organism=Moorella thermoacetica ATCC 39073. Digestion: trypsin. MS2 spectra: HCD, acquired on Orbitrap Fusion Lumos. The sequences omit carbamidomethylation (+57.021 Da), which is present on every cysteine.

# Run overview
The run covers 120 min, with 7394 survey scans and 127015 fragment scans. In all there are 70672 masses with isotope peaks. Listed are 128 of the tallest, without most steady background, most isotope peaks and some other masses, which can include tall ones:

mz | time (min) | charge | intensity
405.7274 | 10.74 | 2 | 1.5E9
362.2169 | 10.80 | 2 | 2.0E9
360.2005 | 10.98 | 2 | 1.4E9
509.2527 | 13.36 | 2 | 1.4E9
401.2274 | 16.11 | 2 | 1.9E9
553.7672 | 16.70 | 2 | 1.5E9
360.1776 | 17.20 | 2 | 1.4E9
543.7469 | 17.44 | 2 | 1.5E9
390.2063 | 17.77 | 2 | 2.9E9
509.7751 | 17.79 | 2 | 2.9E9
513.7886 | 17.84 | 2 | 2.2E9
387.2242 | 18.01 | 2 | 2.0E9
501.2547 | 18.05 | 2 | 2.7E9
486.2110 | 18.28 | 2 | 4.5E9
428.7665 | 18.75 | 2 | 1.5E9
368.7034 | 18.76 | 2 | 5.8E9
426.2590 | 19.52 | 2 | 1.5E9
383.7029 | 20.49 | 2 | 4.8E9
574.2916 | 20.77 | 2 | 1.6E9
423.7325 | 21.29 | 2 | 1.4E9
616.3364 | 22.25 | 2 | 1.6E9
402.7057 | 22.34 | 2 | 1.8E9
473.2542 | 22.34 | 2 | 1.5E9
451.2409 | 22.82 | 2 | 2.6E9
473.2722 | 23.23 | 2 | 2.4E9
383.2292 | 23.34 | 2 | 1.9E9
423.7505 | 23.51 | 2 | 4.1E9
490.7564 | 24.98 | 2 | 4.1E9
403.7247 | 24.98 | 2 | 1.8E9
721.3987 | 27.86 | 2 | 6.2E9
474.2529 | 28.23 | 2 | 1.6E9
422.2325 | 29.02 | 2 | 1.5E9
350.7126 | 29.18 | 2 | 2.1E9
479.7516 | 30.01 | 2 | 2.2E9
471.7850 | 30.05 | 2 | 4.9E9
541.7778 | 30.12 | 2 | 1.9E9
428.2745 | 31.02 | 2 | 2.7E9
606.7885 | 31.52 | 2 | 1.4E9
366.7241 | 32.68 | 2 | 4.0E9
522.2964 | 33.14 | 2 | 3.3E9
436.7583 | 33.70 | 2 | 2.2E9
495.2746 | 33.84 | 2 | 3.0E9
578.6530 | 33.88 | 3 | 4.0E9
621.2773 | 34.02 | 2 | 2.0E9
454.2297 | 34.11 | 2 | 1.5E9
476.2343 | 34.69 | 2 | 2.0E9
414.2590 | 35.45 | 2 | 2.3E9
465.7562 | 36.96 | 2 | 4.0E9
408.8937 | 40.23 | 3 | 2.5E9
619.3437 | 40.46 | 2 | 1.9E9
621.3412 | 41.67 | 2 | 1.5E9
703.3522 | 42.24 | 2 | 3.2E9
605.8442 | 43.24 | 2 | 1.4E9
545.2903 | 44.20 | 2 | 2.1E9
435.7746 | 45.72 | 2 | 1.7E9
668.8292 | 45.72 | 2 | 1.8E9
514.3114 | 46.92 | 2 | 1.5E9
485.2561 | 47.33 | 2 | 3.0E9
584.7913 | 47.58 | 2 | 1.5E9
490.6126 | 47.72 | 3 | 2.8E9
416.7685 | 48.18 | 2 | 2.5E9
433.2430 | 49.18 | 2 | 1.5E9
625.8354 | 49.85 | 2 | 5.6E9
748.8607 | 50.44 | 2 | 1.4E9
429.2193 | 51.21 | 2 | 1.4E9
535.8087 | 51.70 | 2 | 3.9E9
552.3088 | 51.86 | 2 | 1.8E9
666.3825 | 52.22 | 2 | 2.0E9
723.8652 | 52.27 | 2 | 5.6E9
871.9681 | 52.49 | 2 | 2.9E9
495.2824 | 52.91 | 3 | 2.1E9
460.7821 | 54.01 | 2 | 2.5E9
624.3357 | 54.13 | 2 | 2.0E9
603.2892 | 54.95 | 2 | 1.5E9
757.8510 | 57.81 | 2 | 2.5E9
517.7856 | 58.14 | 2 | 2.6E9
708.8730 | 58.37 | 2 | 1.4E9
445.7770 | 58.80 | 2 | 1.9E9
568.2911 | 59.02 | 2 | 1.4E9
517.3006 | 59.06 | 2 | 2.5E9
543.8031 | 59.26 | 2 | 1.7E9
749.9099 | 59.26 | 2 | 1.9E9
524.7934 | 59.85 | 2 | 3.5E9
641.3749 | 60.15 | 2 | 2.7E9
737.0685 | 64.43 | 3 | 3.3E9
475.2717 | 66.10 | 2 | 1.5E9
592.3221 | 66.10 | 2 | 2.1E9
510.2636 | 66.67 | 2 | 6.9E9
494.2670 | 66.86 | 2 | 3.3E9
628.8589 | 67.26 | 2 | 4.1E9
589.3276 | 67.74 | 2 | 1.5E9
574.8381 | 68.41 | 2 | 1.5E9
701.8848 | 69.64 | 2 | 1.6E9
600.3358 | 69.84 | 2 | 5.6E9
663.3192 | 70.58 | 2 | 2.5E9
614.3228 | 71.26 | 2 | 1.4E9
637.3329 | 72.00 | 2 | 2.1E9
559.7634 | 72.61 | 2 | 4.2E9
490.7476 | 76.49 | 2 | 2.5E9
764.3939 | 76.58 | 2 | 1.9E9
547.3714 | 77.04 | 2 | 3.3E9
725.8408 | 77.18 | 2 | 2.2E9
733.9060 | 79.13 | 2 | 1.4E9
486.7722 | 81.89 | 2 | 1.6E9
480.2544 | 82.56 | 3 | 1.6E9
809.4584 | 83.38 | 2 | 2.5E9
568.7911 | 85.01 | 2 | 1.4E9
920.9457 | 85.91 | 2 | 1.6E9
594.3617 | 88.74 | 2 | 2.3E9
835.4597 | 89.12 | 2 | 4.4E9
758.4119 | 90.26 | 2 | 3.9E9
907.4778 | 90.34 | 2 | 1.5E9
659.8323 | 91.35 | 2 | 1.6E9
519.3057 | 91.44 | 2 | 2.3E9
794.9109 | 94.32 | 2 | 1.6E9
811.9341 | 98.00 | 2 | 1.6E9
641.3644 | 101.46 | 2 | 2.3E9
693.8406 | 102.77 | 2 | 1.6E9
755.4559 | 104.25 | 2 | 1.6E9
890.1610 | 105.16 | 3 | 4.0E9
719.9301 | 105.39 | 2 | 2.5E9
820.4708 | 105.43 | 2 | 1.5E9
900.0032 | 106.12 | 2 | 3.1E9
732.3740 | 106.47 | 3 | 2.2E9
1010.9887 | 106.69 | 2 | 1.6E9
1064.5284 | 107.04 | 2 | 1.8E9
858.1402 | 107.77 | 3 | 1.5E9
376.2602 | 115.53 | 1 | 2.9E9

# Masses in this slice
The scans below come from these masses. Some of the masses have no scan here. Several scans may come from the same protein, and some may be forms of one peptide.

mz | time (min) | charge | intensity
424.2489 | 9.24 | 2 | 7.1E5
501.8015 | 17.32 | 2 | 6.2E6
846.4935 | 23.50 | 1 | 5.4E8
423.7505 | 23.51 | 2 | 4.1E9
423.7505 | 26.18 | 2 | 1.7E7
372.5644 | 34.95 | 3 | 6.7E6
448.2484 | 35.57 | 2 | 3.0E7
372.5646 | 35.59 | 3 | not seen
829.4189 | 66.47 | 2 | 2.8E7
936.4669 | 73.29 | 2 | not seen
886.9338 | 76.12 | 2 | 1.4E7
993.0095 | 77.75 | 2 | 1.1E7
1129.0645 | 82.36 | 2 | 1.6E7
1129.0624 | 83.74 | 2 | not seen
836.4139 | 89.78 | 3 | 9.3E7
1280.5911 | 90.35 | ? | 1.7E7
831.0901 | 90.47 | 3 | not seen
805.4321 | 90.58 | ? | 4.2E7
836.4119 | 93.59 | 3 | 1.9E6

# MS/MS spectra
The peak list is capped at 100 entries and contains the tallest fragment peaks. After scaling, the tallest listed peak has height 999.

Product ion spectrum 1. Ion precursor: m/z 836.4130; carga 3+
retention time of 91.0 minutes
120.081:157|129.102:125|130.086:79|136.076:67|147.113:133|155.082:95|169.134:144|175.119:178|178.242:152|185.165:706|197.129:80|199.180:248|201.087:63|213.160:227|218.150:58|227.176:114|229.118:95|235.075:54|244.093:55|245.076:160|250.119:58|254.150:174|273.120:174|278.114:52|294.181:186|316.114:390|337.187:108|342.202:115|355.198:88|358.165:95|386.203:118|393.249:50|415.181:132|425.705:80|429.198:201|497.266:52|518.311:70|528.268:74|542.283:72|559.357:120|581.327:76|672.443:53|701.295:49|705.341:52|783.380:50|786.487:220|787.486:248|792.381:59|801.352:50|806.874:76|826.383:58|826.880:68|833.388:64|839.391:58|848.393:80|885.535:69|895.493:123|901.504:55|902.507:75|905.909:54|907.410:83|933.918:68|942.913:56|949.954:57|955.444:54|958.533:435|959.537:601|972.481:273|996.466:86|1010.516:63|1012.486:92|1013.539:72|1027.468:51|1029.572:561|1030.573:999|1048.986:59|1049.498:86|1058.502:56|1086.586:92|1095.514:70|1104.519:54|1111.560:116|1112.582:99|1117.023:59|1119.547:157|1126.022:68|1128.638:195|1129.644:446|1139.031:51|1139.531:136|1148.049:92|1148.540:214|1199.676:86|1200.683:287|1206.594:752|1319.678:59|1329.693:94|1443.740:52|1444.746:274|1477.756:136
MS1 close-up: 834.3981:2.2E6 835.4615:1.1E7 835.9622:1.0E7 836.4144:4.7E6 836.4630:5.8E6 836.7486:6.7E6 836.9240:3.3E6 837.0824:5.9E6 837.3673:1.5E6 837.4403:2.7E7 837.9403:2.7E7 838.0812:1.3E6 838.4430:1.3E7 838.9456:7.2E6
Candidate: LVSGQLVDSSGTTITDSNISTVFK, carrying a calcium ion in place of two protons (+37.947 Da) at an undetermined site (0.40)
Source protein: Copper amine oxidase-like protein (Moth_2343, Q2RG10), if the peptide is right
Annotated peaks: a_2 at 185.165 | b_2 at 213.160 | y_2 at 294.181 | imm(F) at 120.081 | y_22-NH3^2 at 1139.531 | y_1 at 147.113 | y_1-H2O at 129.102 | y_8 at 895.493 | y_10 at 1111.560 | y_22^2 at 1148.049 | y_3^2 at 197.129 | y_1-NH3 at 130.086 | y_5 at 581.327 | y_21-H2O^2 at 1095.514 | y_9 at 1010.516 | y_17^2 at 905.909 | y_21^2 at 1104.519 | y_18^2 at 955.444 | y_22-H2O^2 at 1139.031 | y_3 at 393.249

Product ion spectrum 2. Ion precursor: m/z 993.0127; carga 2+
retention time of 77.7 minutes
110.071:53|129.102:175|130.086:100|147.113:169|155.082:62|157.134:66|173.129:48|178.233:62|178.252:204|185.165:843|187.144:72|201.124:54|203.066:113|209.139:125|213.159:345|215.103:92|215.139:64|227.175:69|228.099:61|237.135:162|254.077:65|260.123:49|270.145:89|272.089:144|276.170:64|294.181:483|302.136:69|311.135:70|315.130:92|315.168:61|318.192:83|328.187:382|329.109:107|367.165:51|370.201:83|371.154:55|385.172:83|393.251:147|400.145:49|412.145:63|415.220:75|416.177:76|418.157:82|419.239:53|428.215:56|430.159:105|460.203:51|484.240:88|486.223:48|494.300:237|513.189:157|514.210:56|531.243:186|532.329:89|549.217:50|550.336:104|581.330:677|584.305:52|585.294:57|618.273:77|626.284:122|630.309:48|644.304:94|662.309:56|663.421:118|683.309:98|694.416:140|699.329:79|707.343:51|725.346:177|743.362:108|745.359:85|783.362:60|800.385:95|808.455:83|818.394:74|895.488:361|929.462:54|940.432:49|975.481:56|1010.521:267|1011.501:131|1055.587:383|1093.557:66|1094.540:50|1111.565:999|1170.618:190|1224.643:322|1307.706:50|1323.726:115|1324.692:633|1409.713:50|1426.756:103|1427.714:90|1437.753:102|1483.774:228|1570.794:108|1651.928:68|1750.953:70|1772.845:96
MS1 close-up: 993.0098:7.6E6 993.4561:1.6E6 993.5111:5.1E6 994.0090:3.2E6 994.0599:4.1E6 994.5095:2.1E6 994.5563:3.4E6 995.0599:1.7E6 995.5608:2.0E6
Candidate: LVDSSGTTITDSNISTVFK (0.99)
Source protein: Copper amine oxidase-like protein (Moth_2343, Q2RG10)
Annotated peaks: y_10 at 1111.565 | a_2 at 185.165 | y_5 at 581.330 | y_2 at 294.181 | b_3 at 328.187 | y_8 at 895.488 | b_2 at 213.159 | y_11 at 1224.643 | y_9 at 1010.521 | y_4 at 494.300 | y_14 at 1483.774 | y_1-H2O at 129.102 | y_1 at 147.113 | y_3 at 393.251 | y_6 at 694.416 | int(DS) at 203.066 | b_8-H2O at 743.362 | y_15 at 1570.794 | y_13 at 1426.756 | y_1-NH3 at 130.086 | y_17 at 1772.845 | int(VD) at 215.103 | b_5-H2O at 484.240 | y_7 at 808.455 | int(TDSN) at 418.157 | b_4 at 415.220 | int(TI-CO) at 187.144 | int(VDS) at 302.136 | y_10-H2O at 1093.557 | int(TI) at 215.139 | y_2-H2O at 276.170 | int(SNI) at 315.168 | int(IS) at 201.124 | y_10-NH3 at 1094.540 | y_12-H2O at 1307.706 | y_13-NH3 at 1409.713 | int(GTT) at 260.123 | int(IS-CO) at 173.129

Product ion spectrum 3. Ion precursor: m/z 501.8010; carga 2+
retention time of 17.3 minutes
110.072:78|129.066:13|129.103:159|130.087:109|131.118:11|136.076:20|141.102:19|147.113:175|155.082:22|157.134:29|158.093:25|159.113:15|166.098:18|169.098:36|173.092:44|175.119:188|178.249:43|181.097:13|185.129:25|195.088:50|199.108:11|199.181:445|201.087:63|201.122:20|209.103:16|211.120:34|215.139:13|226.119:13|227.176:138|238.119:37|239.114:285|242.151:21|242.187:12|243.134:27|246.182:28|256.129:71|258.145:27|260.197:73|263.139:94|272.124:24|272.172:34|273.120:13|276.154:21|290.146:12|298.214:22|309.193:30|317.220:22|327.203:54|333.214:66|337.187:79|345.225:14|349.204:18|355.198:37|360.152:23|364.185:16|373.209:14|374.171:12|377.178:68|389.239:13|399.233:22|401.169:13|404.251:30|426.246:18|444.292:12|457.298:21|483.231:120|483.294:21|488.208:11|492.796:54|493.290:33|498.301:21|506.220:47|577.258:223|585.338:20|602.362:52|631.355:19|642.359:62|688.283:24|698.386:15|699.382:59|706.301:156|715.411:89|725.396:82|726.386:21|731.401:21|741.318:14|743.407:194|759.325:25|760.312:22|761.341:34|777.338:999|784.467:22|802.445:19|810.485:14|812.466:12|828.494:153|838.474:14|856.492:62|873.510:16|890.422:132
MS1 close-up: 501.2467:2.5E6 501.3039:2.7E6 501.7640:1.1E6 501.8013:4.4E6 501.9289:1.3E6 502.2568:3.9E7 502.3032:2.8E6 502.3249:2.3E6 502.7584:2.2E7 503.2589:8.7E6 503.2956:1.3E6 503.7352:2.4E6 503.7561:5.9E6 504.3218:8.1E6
Candidate: RLEVSGTIK (0.99)
Source protein: Copper amine oxidase-like protein (Moth_2343, Q2RG10)
Annotated peaks: b_7 at 743.407 | y_1 at 147.113 | y_1-H2O at 129.103 | y_8-H2O at 828.494 | y_1-NH3 at 130.087 | a_7 at 715.411 | b_7-H2O at 725.396 | y_2 at 260.197 | b_6 at 642.359 | b_8 at 856.492 | precursor-H2O^2 at 492.796 | precursor-NH3^2 at 493.290 | b_3 at 399.233 | b_4 at 498.301 | b_7-NH3 at 726.386 | y_4-NH3^2 at 201.122 | b_5 at 585.338 | b_8-H2O at 838.474 | y_2-H2O at 242.187

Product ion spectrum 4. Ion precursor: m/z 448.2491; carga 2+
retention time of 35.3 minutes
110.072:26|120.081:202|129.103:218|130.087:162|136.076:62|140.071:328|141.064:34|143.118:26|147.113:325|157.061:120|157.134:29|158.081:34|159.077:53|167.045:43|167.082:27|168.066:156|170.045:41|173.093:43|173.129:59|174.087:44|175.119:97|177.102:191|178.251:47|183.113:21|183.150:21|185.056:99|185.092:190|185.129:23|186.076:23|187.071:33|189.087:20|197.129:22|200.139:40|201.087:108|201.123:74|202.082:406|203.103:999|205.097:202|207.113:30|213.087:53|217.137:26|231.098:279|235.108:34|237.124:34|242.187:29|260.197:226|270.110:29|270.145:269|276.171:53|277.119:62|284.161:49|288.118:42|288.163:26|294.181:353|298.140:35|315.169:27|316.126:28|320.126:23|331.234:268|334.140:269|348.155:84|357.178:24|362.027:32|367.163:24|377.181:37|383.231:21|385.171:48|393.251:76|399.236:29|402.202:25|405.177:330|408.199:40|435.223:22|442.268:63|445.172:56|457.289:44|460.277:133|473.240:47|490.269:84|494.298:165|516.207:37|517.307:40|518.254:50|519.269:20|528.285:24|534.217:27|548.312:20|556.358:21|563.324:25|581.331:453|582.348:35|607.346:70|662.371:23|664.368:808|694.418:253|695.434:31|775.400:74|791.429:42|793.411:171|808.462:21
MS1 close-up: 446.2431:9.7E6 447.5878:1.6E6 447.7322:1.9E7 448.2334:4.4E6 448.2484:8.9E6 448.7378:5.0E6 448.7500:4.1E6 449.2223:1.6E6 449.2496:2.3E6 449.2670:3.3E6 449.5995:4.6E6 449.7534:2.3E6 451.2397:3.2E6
Compared with scan 2, the neutral mass is about 1089.53 Da lighter. Recurring here: scan 2's y_1, y_2, y_3, y_4, y_5, y_6 and y_7.
Candidate: SNISTVFK (0.99)
Source protein: Copper amine oxidase-like protein (Moth_2343, Q2RG10)
Annotated peaks: y_5 at 581.331 | b_2 at 202.082 | y_2 at 294.181 | y_1 at 147.113 | y_6 at 694.418 | y_1-H2O at 129.103 | imm(F) at 120.081 | y_4 at 494.298 | y_1-NH3 at 130.087 | b_2-NH3 at 185.056 | y_3 at 393.251 | y_2-H2O at 276.171 | b_4-NH3 at 385.171 | a_2 at 174.087 | y_7-NH3 at 791.429 | b_3-NH3 at 298.140 | b_3 at 315.169 | b_4 at 402.202 | y_5-H2O at 563.324 | int(STVF) at 435.223 | y_7 at 808.462

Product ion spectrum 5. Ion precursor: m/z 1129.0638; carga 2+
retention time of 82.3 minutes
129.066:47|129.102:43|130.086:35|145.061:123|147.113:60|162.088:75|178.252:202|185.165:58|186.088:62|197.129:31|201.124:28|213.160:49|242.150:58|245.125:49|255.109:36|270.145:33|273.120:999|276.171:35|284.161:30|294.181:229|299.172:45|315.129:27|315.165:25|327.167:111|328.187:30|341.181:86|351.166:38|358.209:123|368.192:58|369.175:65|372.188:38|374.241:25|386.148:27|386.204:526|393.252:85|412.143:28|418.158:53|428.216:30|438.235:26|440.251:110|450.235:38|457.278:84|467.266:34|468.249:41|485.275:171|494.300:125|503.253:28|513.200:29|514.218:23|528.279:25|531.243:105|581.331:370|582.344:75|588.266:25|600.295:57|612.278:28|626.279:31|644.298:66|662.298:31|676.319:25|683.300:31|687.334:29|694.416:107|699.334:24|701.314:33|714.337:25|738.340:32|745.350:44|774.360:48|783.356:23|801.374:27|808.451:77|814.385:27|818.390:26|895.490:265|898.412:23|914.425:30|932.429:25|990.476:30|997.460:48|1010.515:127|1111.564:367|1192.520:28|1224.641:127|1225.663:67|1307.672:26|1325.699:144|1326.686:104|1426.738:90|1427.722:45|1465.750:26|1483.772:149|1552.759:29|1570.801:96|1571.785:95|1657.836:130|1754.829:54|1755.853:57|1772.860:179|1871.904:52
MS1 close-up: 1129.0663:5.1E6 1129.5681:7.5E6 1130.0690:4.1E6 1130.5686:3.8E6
Against scan 2, the neutral mass is about 272.10 Da heavier. Recurring here: scan 2's y_8, y_9, y_10, y_11, y_13, y_14, y_15 and y_17. Shifted by that mass: that scan's b_3 to 600.295 (b_6 here), b_4 to 687.334 (b_7 here).
Candidate: SGQLVDSSGTTITDSNISTVFK (0.99)
Source protein: Copper amine oxidase-like protein (Moth_2343, Q2RG10)
Annotated peaks: b_3 at 273.120 | b_4 at 386.204 | y_5 at 581.331 | y_10 at 1111.564 | y_8 at 895.490 | y_2 at 294.181 | y_17 at 1772.860 | b_5 at 485.275 | y_14 at 1483.772 | y_12 at 1325.699 | y_16 at 1657.836 | y_11 at 1224.641 | y_9 at 1010.515 | y_4 at 494.300 | a_4 at 358.209 | b_2 at 145.061 | y_6 at 694.416 | y_15 at 1570.801 | y_13 at 1426.738 | y_3 at 393.252 | a_5 at 457.278 | y_7 at 808.451 | b_4-NH3 at 369.175 | int(GQ) at 186.088 | y_1 at 147.113 | int(LV-CO) at 185.165 | b_4-H2O at 368.192 | int(QL) at 242.150 | y_17-NH3 at 1755.853 | b_6 at 600.295 | y_17-H2O at 1754.829 | int(TDSN) at 418.158 | y_18 at 1871.904 | a_3 at 245.125 | int(LV) at 213.160 | b_8 at 774.360 | int(GQL) at 299.172 | y_1-H2O at 129.102 | b_5-NH3 at 468.249 | b_3-H2O at 255.109 | y_2-H2O at 276.171 | y_1-NH3 at 130.086 | b_5-H2O at 467.266 | int(LVD) at 328.187 | b_10-H2O at 914.425 | y_15-H2O at 1552.759 | b_7 at 687.334 | int(IS) at 201.124 | y_14-H2O at 1465.750 | y_12-H2O at 1307.672 | b_10 at 932.429 | int(SNI) at 315.165

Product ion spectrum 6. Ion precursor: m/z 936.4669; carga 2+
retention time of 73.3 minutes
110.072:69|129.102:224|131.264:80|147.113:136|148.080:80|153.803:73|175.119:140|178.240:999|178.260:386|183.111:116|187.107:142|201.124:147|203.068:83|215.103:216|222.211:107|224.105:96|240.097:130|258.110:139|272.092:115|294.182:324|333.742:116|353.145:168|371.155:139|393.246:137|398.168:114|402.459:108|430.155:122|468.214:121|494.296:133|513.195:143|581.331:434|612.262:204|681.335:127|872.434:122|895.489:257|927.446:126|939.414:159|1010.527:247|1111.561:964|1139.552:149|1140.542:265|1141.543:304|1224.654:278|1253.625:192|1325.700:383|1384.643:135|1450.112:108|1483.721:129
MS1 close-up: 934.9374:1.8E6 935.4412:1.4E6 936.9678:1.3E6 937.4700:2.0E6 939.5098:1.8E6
Compared with scan 2, the neutral mass is about 113.09 Da lighter. Recurring here: scan 2's y_2, y_3, y_4, y_5, y_8, y_9, y_10 and y_11.
Candidate: VDSSGTTITDSNISTVFK (0.99)
Source protein: Copper amine oxidase-like protein (Moth_2343, Q2RG10)
Annotated peaks: y_10 at 1111.561 | y_5 at 581.331 | y_12 at 1325.700 | y_2 at 294.182 | y_11 at 1224.654 | y_8 at 895.489 | y_9 at 1010.527 | y_1-H2O at 129.102 | b_2 at 215.103 | int(IS) at 201.124 | a_2 at 187.107 | b_4-H2O at 371.155 | y_3 at 393.246 | y_1 at 147.113 | y_4 at 494.296 | int(IS-H2O) at 183.111 | int(DS) at 203.068

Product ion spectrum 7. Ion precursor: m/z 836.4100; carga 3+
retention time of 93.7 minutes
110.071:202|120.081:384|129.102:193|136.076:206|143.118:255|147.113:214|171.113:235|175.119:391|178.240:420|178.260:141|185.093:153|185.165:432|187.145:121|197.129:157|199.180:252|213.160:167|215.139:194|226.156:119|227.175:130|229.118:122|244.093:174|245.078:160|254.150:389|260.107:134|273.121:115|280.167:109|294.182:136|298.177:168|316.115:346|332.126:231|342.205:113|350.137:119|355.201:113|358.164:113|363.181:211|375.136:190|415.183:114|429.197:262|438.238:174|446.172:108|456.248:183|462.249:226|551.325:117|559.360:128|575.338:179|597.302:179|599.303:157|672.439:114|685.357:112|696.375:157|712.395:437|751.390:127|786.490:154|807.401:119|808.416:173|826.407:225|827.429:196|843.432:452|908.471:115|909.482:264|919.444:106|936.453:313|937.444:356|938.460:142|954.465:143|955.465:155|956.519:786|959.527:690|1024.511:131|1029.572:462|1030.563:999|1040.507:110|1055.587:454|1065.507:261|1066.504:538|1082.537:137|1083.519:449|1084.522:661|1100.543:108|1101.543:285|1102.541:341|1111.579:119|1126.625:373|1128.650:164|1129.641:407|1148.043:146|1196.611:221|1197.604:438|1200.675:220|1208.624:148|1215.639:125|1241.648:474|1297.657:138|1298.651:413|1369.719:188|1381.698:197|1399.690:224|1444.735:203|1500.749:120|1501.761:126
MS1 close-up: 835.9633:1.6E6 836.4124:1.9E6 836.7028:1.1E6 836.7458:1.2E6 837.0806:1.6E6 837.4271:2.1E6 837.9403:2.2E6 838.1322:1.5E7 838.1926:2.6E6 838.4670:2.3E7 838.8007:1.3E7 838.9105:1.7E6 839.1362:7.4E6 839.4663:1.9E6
Candidate: LVSGQLVDSSGTTITDSNISTVFK, carrying a calcium ion in place of two protons (+37.947 Da) at an undetermined site (0.25)
Source protein: Copper amine oxidase-like protein (Moth_2343, Q2RG10), if the peptide is right
Annotated peaks: a_2 at 185.165 | imm(F) at 120.081 | b_9 at 937.444 | y_1 at 147.113 | y_1-H2O at 129.102 | b_2 at 213.160 | y_3^2 at 197.129 | y_22^2 at 1148.043 | y_2 at 294.182 | y_10 at 1111.579

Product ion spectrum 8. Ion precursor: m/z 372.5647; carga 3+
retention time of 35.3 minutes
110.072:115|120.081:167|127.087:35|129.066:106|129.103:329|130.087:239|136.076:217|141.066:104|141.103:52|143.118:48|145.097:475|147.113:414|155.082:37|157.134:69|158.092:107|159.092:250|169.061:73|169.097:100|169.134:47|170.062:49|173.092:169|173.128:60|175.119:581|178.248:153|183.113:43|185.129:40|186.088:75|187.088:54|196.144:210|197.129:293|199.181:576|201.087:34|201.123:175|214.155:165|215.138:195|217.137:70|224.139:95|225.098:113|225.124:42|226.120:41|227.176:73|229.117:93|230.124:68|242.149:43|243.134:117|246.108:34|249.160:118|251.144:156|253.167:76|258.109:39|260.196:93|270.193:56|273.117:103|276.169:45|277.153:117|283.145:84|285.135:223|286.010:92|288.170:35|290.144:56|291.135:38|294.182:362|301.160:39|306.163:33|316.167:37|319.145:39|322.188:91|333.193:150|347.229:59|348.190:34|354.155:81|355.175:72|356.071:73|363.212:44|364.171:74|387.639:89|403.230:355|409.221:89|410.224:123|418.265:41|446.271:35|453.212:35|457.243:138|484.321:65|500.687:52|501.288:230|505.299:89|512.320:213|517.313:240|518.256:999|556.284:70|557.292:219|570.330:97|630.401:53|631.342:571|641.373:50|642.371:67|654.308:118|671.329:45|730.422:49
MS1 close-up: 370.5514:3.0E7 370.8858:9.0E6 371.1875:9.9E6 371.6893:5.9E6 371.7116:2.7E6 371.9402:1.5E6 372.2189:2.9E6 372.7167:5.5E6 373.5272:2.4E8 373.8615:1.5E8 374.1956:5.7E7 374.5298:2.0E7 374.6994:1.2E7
Compared with scan 3, this peptide measures about 113.08 Da heavier. Shared peaks include that scan's y_1 and y_2. Shifted by that mass: scan 3's b_3 to 512.320 (b_4 here).
Candidate: IRLEVSGTIK (0.90)
Source protein: Copper amine oxidase-like protein (Moth_2343, Q2RG10)
Annotated peaks: y_1 at 147.113 | y_1-H2O at 129.103 | y_1-NH3 at 130.087 | b_4 at 512.320 | y_4-NH3^2 at 201.123 | y_2 at 260.196 | y_5 at 505.299 | b_2-NH3 at 253.167 | b_2 at 270.193 | y_4 at 418.265 | b_2-NH3^2 at 127.087

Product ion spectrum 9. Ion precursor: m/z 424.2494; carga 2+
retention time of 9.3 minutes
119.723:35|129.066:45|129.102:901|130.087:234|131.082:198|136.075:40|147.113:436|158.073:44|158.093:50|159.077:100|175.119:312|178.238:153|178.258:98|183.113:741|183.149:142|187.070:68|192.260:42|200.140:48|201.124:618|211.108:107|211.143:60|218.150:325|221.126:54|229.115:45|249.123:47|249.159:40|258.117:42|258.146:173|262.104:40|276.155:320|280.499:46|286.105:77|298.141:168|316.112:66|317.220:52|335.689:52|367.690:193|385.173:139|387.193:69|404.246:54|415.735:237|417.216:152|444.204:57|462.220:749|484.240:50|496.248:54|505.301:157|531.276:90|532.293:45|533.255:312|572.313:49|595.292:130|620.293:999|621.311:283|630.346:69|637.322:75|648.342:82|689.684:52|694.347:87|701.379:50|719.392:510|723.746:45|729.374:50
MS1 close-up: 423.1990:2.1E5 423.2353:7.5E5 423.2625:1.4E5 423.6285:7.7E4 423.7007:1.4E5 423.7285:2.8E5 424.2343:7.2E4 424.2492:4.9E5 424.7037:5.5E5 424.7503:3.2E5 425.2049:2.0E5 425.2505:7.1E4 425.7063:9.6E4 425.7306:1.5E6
Candidate: KVDTSVAK (0.99)
Source protein: Copper amine oxidase-like protein (Moth_2343, Q2RG10)
Annotated peaks: y_1-H2O at 129.102 | y_2-NH3 at 201.124 | y_7 at 719.392 | y_1 at 147.113 | y_2 at 218.150 | precursor-NH3^2 at 415.735 | y_1-NH3 at 130.087 | int(SVA) at 258.146 | y_5 at 505.301 | b_5 at 531.276 | b_6 at 630.346 | b_2-NH3 at 211.143 | y_4 at 404.246 | y_3 at 317.220 | b_7 at 701.379 | y_2-H2O at 200.140

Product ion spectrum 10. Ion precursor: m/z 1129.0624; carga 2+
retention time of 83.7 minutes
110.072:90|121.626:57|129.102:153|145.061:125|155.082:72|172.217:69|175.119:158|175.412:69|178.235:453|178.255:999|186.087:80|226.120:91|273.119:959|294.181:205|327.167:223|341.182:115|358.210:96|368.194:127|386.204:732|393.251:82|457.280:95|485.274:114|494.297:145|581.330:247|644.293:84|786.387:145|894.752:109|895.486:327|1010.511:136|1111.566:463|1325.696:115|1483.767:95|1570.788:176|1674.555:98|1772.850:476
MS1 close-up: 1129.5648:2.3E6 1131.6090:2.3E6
The same precursor as scan 5. Recurring here: that scan's y_5, y_8, y_9, y_10, y_12, y_14, y_15 and y_17.
Candidate: SGQLVDSSGTTITDSNISTVFK (0.99)
Source protein: Copper amine oxidase-like protein (Moth_2343, Q2RG10)
Annotated peaks: b_3 at 273.119 | b_4 at 386.204 | y_17 at 1772.850 | y_10 at 1111.566 | y_8 at 895.486 | y_5 at 581.330 | y_2 at 294.181 | y_15 at 1570.788 | y_1-H2O at 129.102 | y_4 at 494.297 | y_9 at 1010.511 | b_4-H2O at 368.194 | b_2 at 145.061 | y_12 at 1325.696 | b_5 at 485.274 | a_4 at 358.210 | a_5 at 457.280 | y_14 at 1483.767 | y_3 at 393.251 | int(GQ) at 186.087

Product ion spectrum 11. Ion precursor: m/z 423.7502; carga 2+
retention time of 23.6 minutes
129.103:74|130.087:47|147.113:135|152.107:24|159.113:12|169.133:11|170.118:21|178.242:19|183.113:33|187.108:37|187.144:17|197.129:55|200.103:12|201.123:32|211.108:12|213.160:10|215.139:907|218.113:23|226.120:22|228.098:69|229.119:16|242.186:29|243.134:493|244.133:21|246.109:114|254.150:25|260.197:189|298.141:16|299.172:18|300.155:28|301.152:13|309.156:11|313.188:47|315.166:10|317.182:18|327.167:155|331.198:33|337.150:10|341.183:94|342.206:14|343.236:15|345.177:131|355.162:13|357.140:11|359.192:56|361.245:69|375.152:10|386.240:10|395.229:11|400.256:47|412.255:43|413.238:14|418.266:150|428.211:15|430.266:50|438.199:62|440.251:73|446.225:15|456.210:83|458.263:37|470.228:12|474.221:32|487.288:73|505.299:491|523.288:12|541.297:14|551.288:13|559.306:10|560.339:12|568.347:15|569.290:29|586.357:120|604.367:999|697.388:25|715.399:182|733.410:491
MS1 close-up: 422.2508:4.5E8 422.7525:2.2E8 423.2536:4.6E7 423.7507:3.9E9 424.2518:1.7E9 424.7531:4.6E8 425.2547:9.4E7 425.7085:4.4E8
Compared with scan 3, this peptide measures about 156.10 Da lighter. Recurring here: scan 3's y_1 and y_2. Moved by the same mass: that scan's b_3 to 243.134 (b_2 here), b_4 to 342.206 (b_3 here).
Candidate: LEVSGTIK (0.99)
Source protein: Copper amine oxidase-like protein (Moth_2343, Q2RG10)
Annotated peaks: y_6 at 604.367 | a_2 at 215.139 | b_2 at 243.134 | y_5 at 505.299 | y_7 at 733.410 | y_2 at 260.197 | y_7-H2O at 715.399 | y_4 at 418.266 | y_1 at 147.113 | int(VSGT) at 345.177 | y_6-H2O at 586.357 | int(SGT) at 246.109 | y_1-H2O at 129.103 | y_5-H2O at 487.288 | int(SGT-H2O) at 228.098 | y_3 at 361.245 | int(SGTI) at 359.192 | y_4-H2O at 400.256 | y_1-NH3 at 130.087 | int(VS) at 187.108 | y_4-NH3^2 at 201.123 | b_6-H2O at 569.290 | y_2-H2O at 242.186 | int(EV) at 229.119 | y_3-H2O at 343.236 | b_3 at 342.206 | int(EV-H2O) at 211.108 | int(VS-CO) at 159.113

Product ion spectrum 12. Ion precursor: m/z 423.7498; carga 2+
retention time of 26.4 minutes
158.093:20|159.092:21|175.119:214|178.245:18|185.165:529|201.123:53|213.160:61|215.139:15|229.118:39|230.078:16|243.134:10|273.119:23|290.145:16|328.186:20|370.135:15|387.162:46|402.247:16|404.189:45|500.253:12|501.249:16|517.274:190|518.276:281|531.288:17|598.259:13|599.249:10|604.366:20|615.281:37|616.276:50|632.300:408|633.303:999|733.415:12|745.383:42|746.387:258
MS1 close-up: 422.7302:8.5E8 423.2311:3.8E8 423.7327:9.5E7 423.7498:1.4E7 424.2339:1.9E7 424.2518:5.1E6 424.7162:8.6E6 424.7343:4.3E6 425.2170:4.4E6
The same precursor as scan 11, but 3 min later. Shared peaks include scan 11's b_2, y_6 and y_7.
Candidate: LEVSGTIK (0.90)
Source protein: Copper amine oxidase-like protein (Moth_2343, Q2RG10)
Annotated peaks: y_4-NH3^2 at 201.123 | y_6 at 604.366 | a_2 at 215.139 | y_7 at 733.415 | b_2 at 243.134
Looks chimeric with: VIDLNDR [z=2] - y_1 at 175.119 | b_2 at 213.160 | y_2 at 290.145 | b_3 at 328.186 | y_3 at 404.189 | y_4 at 517.274 | y_5 at 632.300 | y_6 at 745.383

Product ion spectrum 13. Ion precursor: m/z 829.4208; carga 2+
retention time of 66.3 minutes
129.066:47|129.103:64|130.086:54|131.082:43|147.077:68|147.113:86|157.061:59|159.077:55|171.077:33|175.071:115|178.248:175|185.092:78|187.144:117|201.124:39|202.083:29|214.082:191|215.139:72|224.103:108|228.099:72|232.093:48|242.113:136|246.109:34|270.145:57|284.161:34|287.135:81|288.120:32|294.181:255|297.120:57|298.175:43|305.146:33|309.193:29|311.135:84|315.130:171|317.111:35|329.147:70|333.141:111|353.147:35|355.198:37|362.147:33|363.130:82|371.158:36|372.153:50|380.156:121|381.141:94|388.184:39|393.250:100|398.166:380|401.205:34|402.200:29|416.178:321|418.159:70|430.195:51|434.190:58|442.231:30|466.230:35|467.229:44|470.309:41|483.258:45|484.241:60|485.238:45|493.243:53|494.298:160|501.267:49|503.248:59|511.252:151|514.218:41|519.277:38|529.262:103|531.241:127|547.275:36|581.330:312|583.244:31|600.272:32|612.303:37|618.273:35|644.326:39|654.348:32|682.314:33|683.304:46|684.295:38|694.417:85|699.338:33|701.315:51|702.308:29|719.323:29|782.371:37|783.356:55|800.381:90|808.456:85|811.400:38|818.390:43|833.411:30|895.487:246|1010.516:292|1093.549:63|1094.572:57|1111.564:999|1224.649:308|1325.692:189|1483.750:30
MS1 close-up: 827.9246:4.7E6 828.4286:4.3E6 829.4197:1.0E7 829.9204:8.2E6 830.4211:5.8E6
Relative to scan 6, this peptide measures about 214.09 Da lighter. The peaks in common include that scan's y_3, y_4, y_5, y_8, y_9, y_10, y_11 and y_12.
Candidate: SSGTTITDSNISTVFK (0.99)
Source protein: Copper amine oxidase-like protein (Moth_2343, Q2RG10)
Annotated peaks: y_10 at 1111.564 | b_5-H2O at 416.178 | y_5 at 581.330 | y_11 at 1224.649 | y_9 at 1010.516 | y_2 at 294.181 | y_8 at 895.487 | b_3-H2O at 214.082 | y_12 at 1325.692 | b_4-H2O at 315.130 | y_4 at 494.298 | int(TI-CO) at 187.144 | b_2 at 175.071 | b_4 at 333.141 | b_6-H2O at 529.262 | y_3 at 393.250 | y_1 at 147.113 | y_6 at 694.417 | y_7 at 808.456 | int(SGT-H2O) at 228.099 | int(TI) at 215.139 | int(TDSN) at 418.159 | a_2 at 147.077 | y_1-H2O at 129.103 | y_10-H2O at 1093.549 | b_2-H2O at 157.061 | b_5 at 434.190 | int(GT) at 159.077 | y_1-NH3 at 130.086 | int(DSNI) at 430.195 | b_3 at 232.093 | int(GT-CO) at 131.082 | int(IS) at 201.124 | a_6 at 519.277 | b_6 at 547.275 | int(DSN) at 317.111 | int(SGT) at 246.109 | a_4 at 305.146 | y_12-H2O^2 at 654.348 | int(SN) at 202.083 | int(SNIS) at 402.200

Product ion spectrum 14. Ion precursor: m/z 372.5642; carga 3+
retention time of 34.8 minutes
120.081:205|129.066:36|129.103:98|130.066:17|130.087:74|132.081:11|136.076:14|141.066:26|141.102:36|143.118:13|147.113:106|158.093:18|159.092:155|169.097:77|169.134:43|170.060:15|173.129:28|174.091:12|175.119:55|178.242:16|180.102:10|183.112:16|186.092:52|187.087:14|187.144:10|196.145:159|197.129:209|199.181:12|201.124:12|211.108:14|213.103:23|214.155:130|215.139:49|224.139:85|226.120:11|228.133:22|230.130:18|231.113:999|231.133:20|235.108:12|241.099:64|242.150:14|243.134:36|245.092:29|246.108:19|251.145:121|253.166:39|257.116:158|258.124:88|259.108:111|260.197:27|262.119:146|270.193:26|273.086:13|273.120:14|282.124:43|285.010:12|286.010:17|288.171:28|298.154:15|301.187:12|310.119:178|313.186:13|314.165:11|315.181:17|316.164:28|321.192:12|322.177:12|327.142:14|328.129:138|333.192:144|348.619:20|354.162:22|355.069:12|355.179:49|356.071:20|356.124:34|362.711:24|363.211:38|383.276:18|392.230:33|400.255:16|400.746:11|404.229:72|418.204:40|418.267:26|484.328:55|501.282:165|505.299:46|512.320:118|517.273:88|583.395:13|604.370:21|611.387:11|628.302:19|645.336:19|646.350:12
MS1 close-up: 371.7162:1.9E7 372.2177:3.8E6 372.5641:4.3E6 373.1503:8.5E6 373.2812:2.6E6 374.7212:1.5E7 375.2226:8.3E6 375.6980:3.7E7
The same precursor as scan 8. The peaks in common include that scan's b_2, b_4, y_1, y_2, y_4 and y_5.
Candidate: IRLEVSGTIK (0.90)
Source protein: Copper amine oxidase-like protein (Moth_2343, Q2RG10)
Annotated peaks: b_4 at 512.320 | y_1 at 147.113 | y_1-H2O at 129.103 | y_1-NH3 at 130.087 | a_4 at 484.328 | y_5 at 505.299 | b_2-NH3 at 253.166 | y_2 at 260.197 | b_2 at 270.193 | y_4 at 418.267 | y_6 at 604.370 | b_3 at 383.276 | y_4-H2O at 400.255 | a_5 at 583.395 | y_4-NH3^2 at 201.124 | b_5 at 611.387

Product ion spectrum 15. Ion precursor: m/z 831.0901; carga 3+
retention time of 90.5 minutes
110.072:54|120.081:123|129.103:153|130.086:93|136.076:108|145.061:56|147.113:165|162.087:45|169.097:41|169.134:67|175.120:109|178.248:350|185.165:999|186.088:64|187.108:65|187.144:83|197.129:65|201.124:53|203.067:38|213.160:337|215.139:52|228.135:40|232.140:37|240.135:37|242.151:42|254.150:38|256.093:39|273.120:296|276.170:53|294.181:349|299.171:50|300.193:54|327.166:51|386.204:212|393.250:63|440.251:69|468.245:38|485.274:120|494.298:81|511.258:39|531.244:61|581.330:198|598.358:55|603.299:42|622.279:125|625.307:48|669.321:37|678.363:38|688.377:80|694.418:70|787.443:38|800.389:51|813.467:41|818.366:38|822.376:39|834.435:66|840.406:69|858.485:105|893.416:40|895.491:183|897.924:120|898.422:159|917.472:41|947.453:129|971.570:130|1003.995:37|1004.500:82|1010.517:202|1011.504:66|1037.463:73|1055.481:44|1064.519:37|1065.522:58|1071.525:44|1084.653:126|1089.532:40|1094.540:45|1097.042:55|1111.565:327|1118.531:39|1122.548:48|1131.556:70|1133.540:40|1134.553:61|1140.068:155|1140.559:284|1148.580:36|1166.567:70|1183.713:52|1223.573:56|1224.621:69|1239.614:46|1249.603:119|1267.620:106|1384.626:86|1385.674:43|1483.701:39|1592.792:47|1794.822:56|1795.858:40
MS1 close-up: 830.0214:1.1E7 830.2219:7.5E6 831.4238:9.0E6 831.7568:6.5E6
Compared with scan 5, this peptide measures about 234.14 Da heavier. Recurring here: that scan's y_2, y_3, y_4, y_5, y_6, y_8, y_9 and y_10. Moved by the same mass: that scan's b_6 to 834.435 (b_8 here), b_10 to 1166.567 (b_12 here).
Candidate: LVSGQLVDSSGTTITDSNISTVFK plus a sodium ion in place of a proton (+21.982 Da), site not determined (0.90)
Source protein: Copper amine oxidase-like protein (Moth_2343, Q2RG10)
Annotated peaks: a_2 at 185.165 | y_2 at 294.181 | b_2 at 213.160 | y_10 at 1111.565 | int(SGQ) at 273.120 | int(SGQL) at 386.204 | y_9 at 1010.517 | y_5 at 581.330 | y_8 at 895.491 | y_1 at 147.113 | y_17^2 isotope at 898.422 | y_1-H2O at 129.103 | y_18^2 at 947.453 | imm(F) at 120.081 | b_5 at 485.274 | y_17^2 at 897.924 | b_13-H2O at 1249.603 | b_13 at 1267.620 | y_1-NH3 at 130.086 | int(TI-CO) at 187.144 | y_19^2 isotope at 1004.500 | y_4 at 494.298 | y_6 at 694.418 | b_12 at 1166.567 | b_8 at 834.435 | int(VS) at 187.108 | y_3^2 at 197.129 | int(GQ) at 186.088 | y_3 at 393.250 | b_11 at 1065.522 | int(SG) at 145.061 | b_6 at 598.358 | b_3 at 300.193 | int(IS) at 201.124 | y_2-H2O at 276.170 | int(TI) at 215.139 | int(GQL) at 299.171 | a_13 at 1239.614 | y_10-NH3 at 1094.540 | int(QL) at 242.151 | int(VS-H2O) at 169.097 | int(NI) at 228.135 | int(DS) at 203.067 | b_5-NH3 at 468.245 | y_19^2 at 1003.995

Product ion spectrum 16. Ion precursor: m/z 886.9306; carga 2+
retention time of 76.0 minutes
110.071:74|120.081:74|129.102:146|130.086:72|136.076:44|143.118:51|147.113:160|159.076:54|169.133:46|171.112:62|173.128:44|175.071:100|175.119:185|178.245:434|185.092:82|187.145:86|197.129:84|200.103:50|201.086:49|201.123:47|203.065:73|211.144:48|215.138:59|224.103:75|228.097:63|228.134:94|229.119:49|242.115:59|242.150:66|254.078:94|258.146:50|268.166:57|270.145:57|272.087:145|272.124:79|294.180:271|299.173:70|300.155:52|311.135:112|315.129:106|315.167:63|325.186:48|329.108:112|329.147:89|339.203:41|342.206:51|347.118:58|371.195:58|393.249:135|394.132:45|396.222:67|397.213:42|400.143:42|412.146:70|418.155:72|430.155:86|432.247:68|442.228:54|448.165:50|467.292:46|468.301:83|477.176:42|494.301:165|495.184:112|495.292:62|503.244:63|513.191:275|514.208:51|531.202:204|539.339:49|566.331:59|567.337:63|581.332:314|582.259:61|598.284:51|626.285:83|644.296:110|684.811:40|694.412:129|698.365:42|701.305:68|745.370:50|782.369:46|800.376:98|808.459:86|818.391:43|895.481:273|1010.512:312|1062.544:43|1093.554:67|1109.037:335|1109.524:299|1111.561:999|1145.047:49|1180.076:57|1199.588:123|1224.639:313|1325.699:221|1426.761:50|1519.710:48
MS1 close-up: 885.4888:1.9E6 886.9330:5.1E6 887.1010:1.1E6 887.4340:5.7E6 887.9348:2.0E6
Compared with scan 6, the neutral mass is about 99.07 Da lighter. The peaks in common include that scan's y_3, y_4, y_5, y_8, y_9, y_10, y_11 and y_12.
Candidate: DSSGTTITDSNISTVFK (0.99)
Source protein: Copper amine oxidase-like protein (Moth_2343, Q2RG10)
Annotated peaks: y_10 at 1111.561 | y_5 at 581.332 | y_11 at 1224.639 | y_9 at 1010.512 | y_8 at 895.481 | y_2 at 294.180 | y_12 at 1325.699 | b_6-H2O at 531.202 | y_4 at 494.301 | y_1 at 147.113 | y_1-H2O at 129.102 | b_3-H2O at 272.087 | y_3 at 393.249 | y_6 at 694.412 | b_4-H2O at 329.108 | b_7-H2O at 644.296 | a_2 at 175.071 | int(NI) at 228.134 | int(TI-CO) at 187.145 | y_7 at 808.459 | b_5-H2O at 430.155 | int(TI-H2O) at 197.129 | imm(F) at 120.081 | b_2 at 203.065 | int(TDSN) at 418.155 | y_1-NH3 at 130.086 | y_10-H2O at 1093.554 | int(SNI) at 315.167 | int(TI) at 215.138 | b_4 at 347.118 | int(GT) at 159.076 | b_5 at 448.165 | y_13 at 1426.761 | int(IS) at 201.123 | int(IS-CO) at 173.128

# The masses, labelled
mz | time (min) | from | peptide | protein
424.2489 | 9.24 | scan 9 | KVDTSVAK | Copper amine oxidase-like protein (Q2RG10)
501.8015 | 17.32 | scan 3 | RLEVSGTIK | Copper amine oxidase-like protein (Q2RG10)
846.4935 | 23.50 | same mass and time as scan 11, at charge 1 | LEVSGTIK | Copper amine oxidase-like protein (Q2RG10)
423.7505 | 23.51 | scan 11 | LEVSGTIK | Copper amine oxidase-like protein (Q2RG10)
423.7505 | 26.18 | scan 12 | LEVSGTIK | Copper amine oxidase-like protein (Q2RG10)
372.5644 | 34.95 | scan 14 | IRLEVSGTIK | Copper amine oxidase-like protein (Q2RG10)
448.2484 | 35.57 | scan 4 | SNISTVFK | Copper amine oxidase-like protein (Q2RG10)
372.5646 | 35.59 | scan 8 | IRLEVSGTIK | Copper amine oxidase-like protein (Q2RG10)
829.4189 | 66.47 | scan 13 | SSGTTITDSNISTVFK | Copper amine oxidase-like protein (Q2RG10)
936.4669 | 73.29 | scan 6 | VDSSGTTITDSNISTVFK | Copper amine oxidase-like protein (Q2RG10)
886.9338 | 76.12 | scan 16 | DSSGTTITDSNISTVFK | Copper amine oxidase-like protein (Q2RG10)
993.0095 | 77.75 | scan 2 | LVDSSGTTITDSNISTVFK | Copper amine oxidase-like protein (Q2RG10)
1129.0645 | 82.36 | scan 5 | SGQLVDSSGTTITDSNISTVFK | Copper amine oxidase-like protein (Q2RG10)
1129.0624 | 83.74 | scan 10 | SGQLVDSSGTTITDSNISTVFK | Copper amine oxidase-like protein (Q2RG10)
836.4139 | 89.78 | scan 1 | LVSGQLVDSSGTTITDSNISTVFK and a calcium ion in place of two protons (+37.947 Da), position not fixed by the fragments (only a guess) | Copper amine oxidase-like protein (Q2RG10), if the peptide is right
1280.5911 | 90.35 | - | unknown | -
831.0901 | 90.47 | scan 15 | LVSGQLVDSSGTTITDSNISTVFK, carrying a sodium ion in place of a proton (+21.982 Da) at an undetermined site | Copper amine oxidase-like protein (Q2RG10)
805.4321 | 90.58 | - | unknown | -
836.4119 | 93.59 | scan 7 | LVSGQLVDSSGTTITDSNISTVFK and a calcium ion in place of two protons (+37.947 Da), position not fixed by the fragments (only a guess) | Copper amine oxidase-like protein (Q2RG10), if the peptide is right

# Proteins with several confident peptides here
- Scans 2, 3, 4, 5, 6, 8, 9, 10, 11, 12, 13, 14, 15 and 16: 11 peptides of Copper amine oxidase-like protein (Moth_2343, Q2RG10). These scans cover residues 228-251 and 277-293 of its 751 residues. Scans 1 and 7 may belong here too.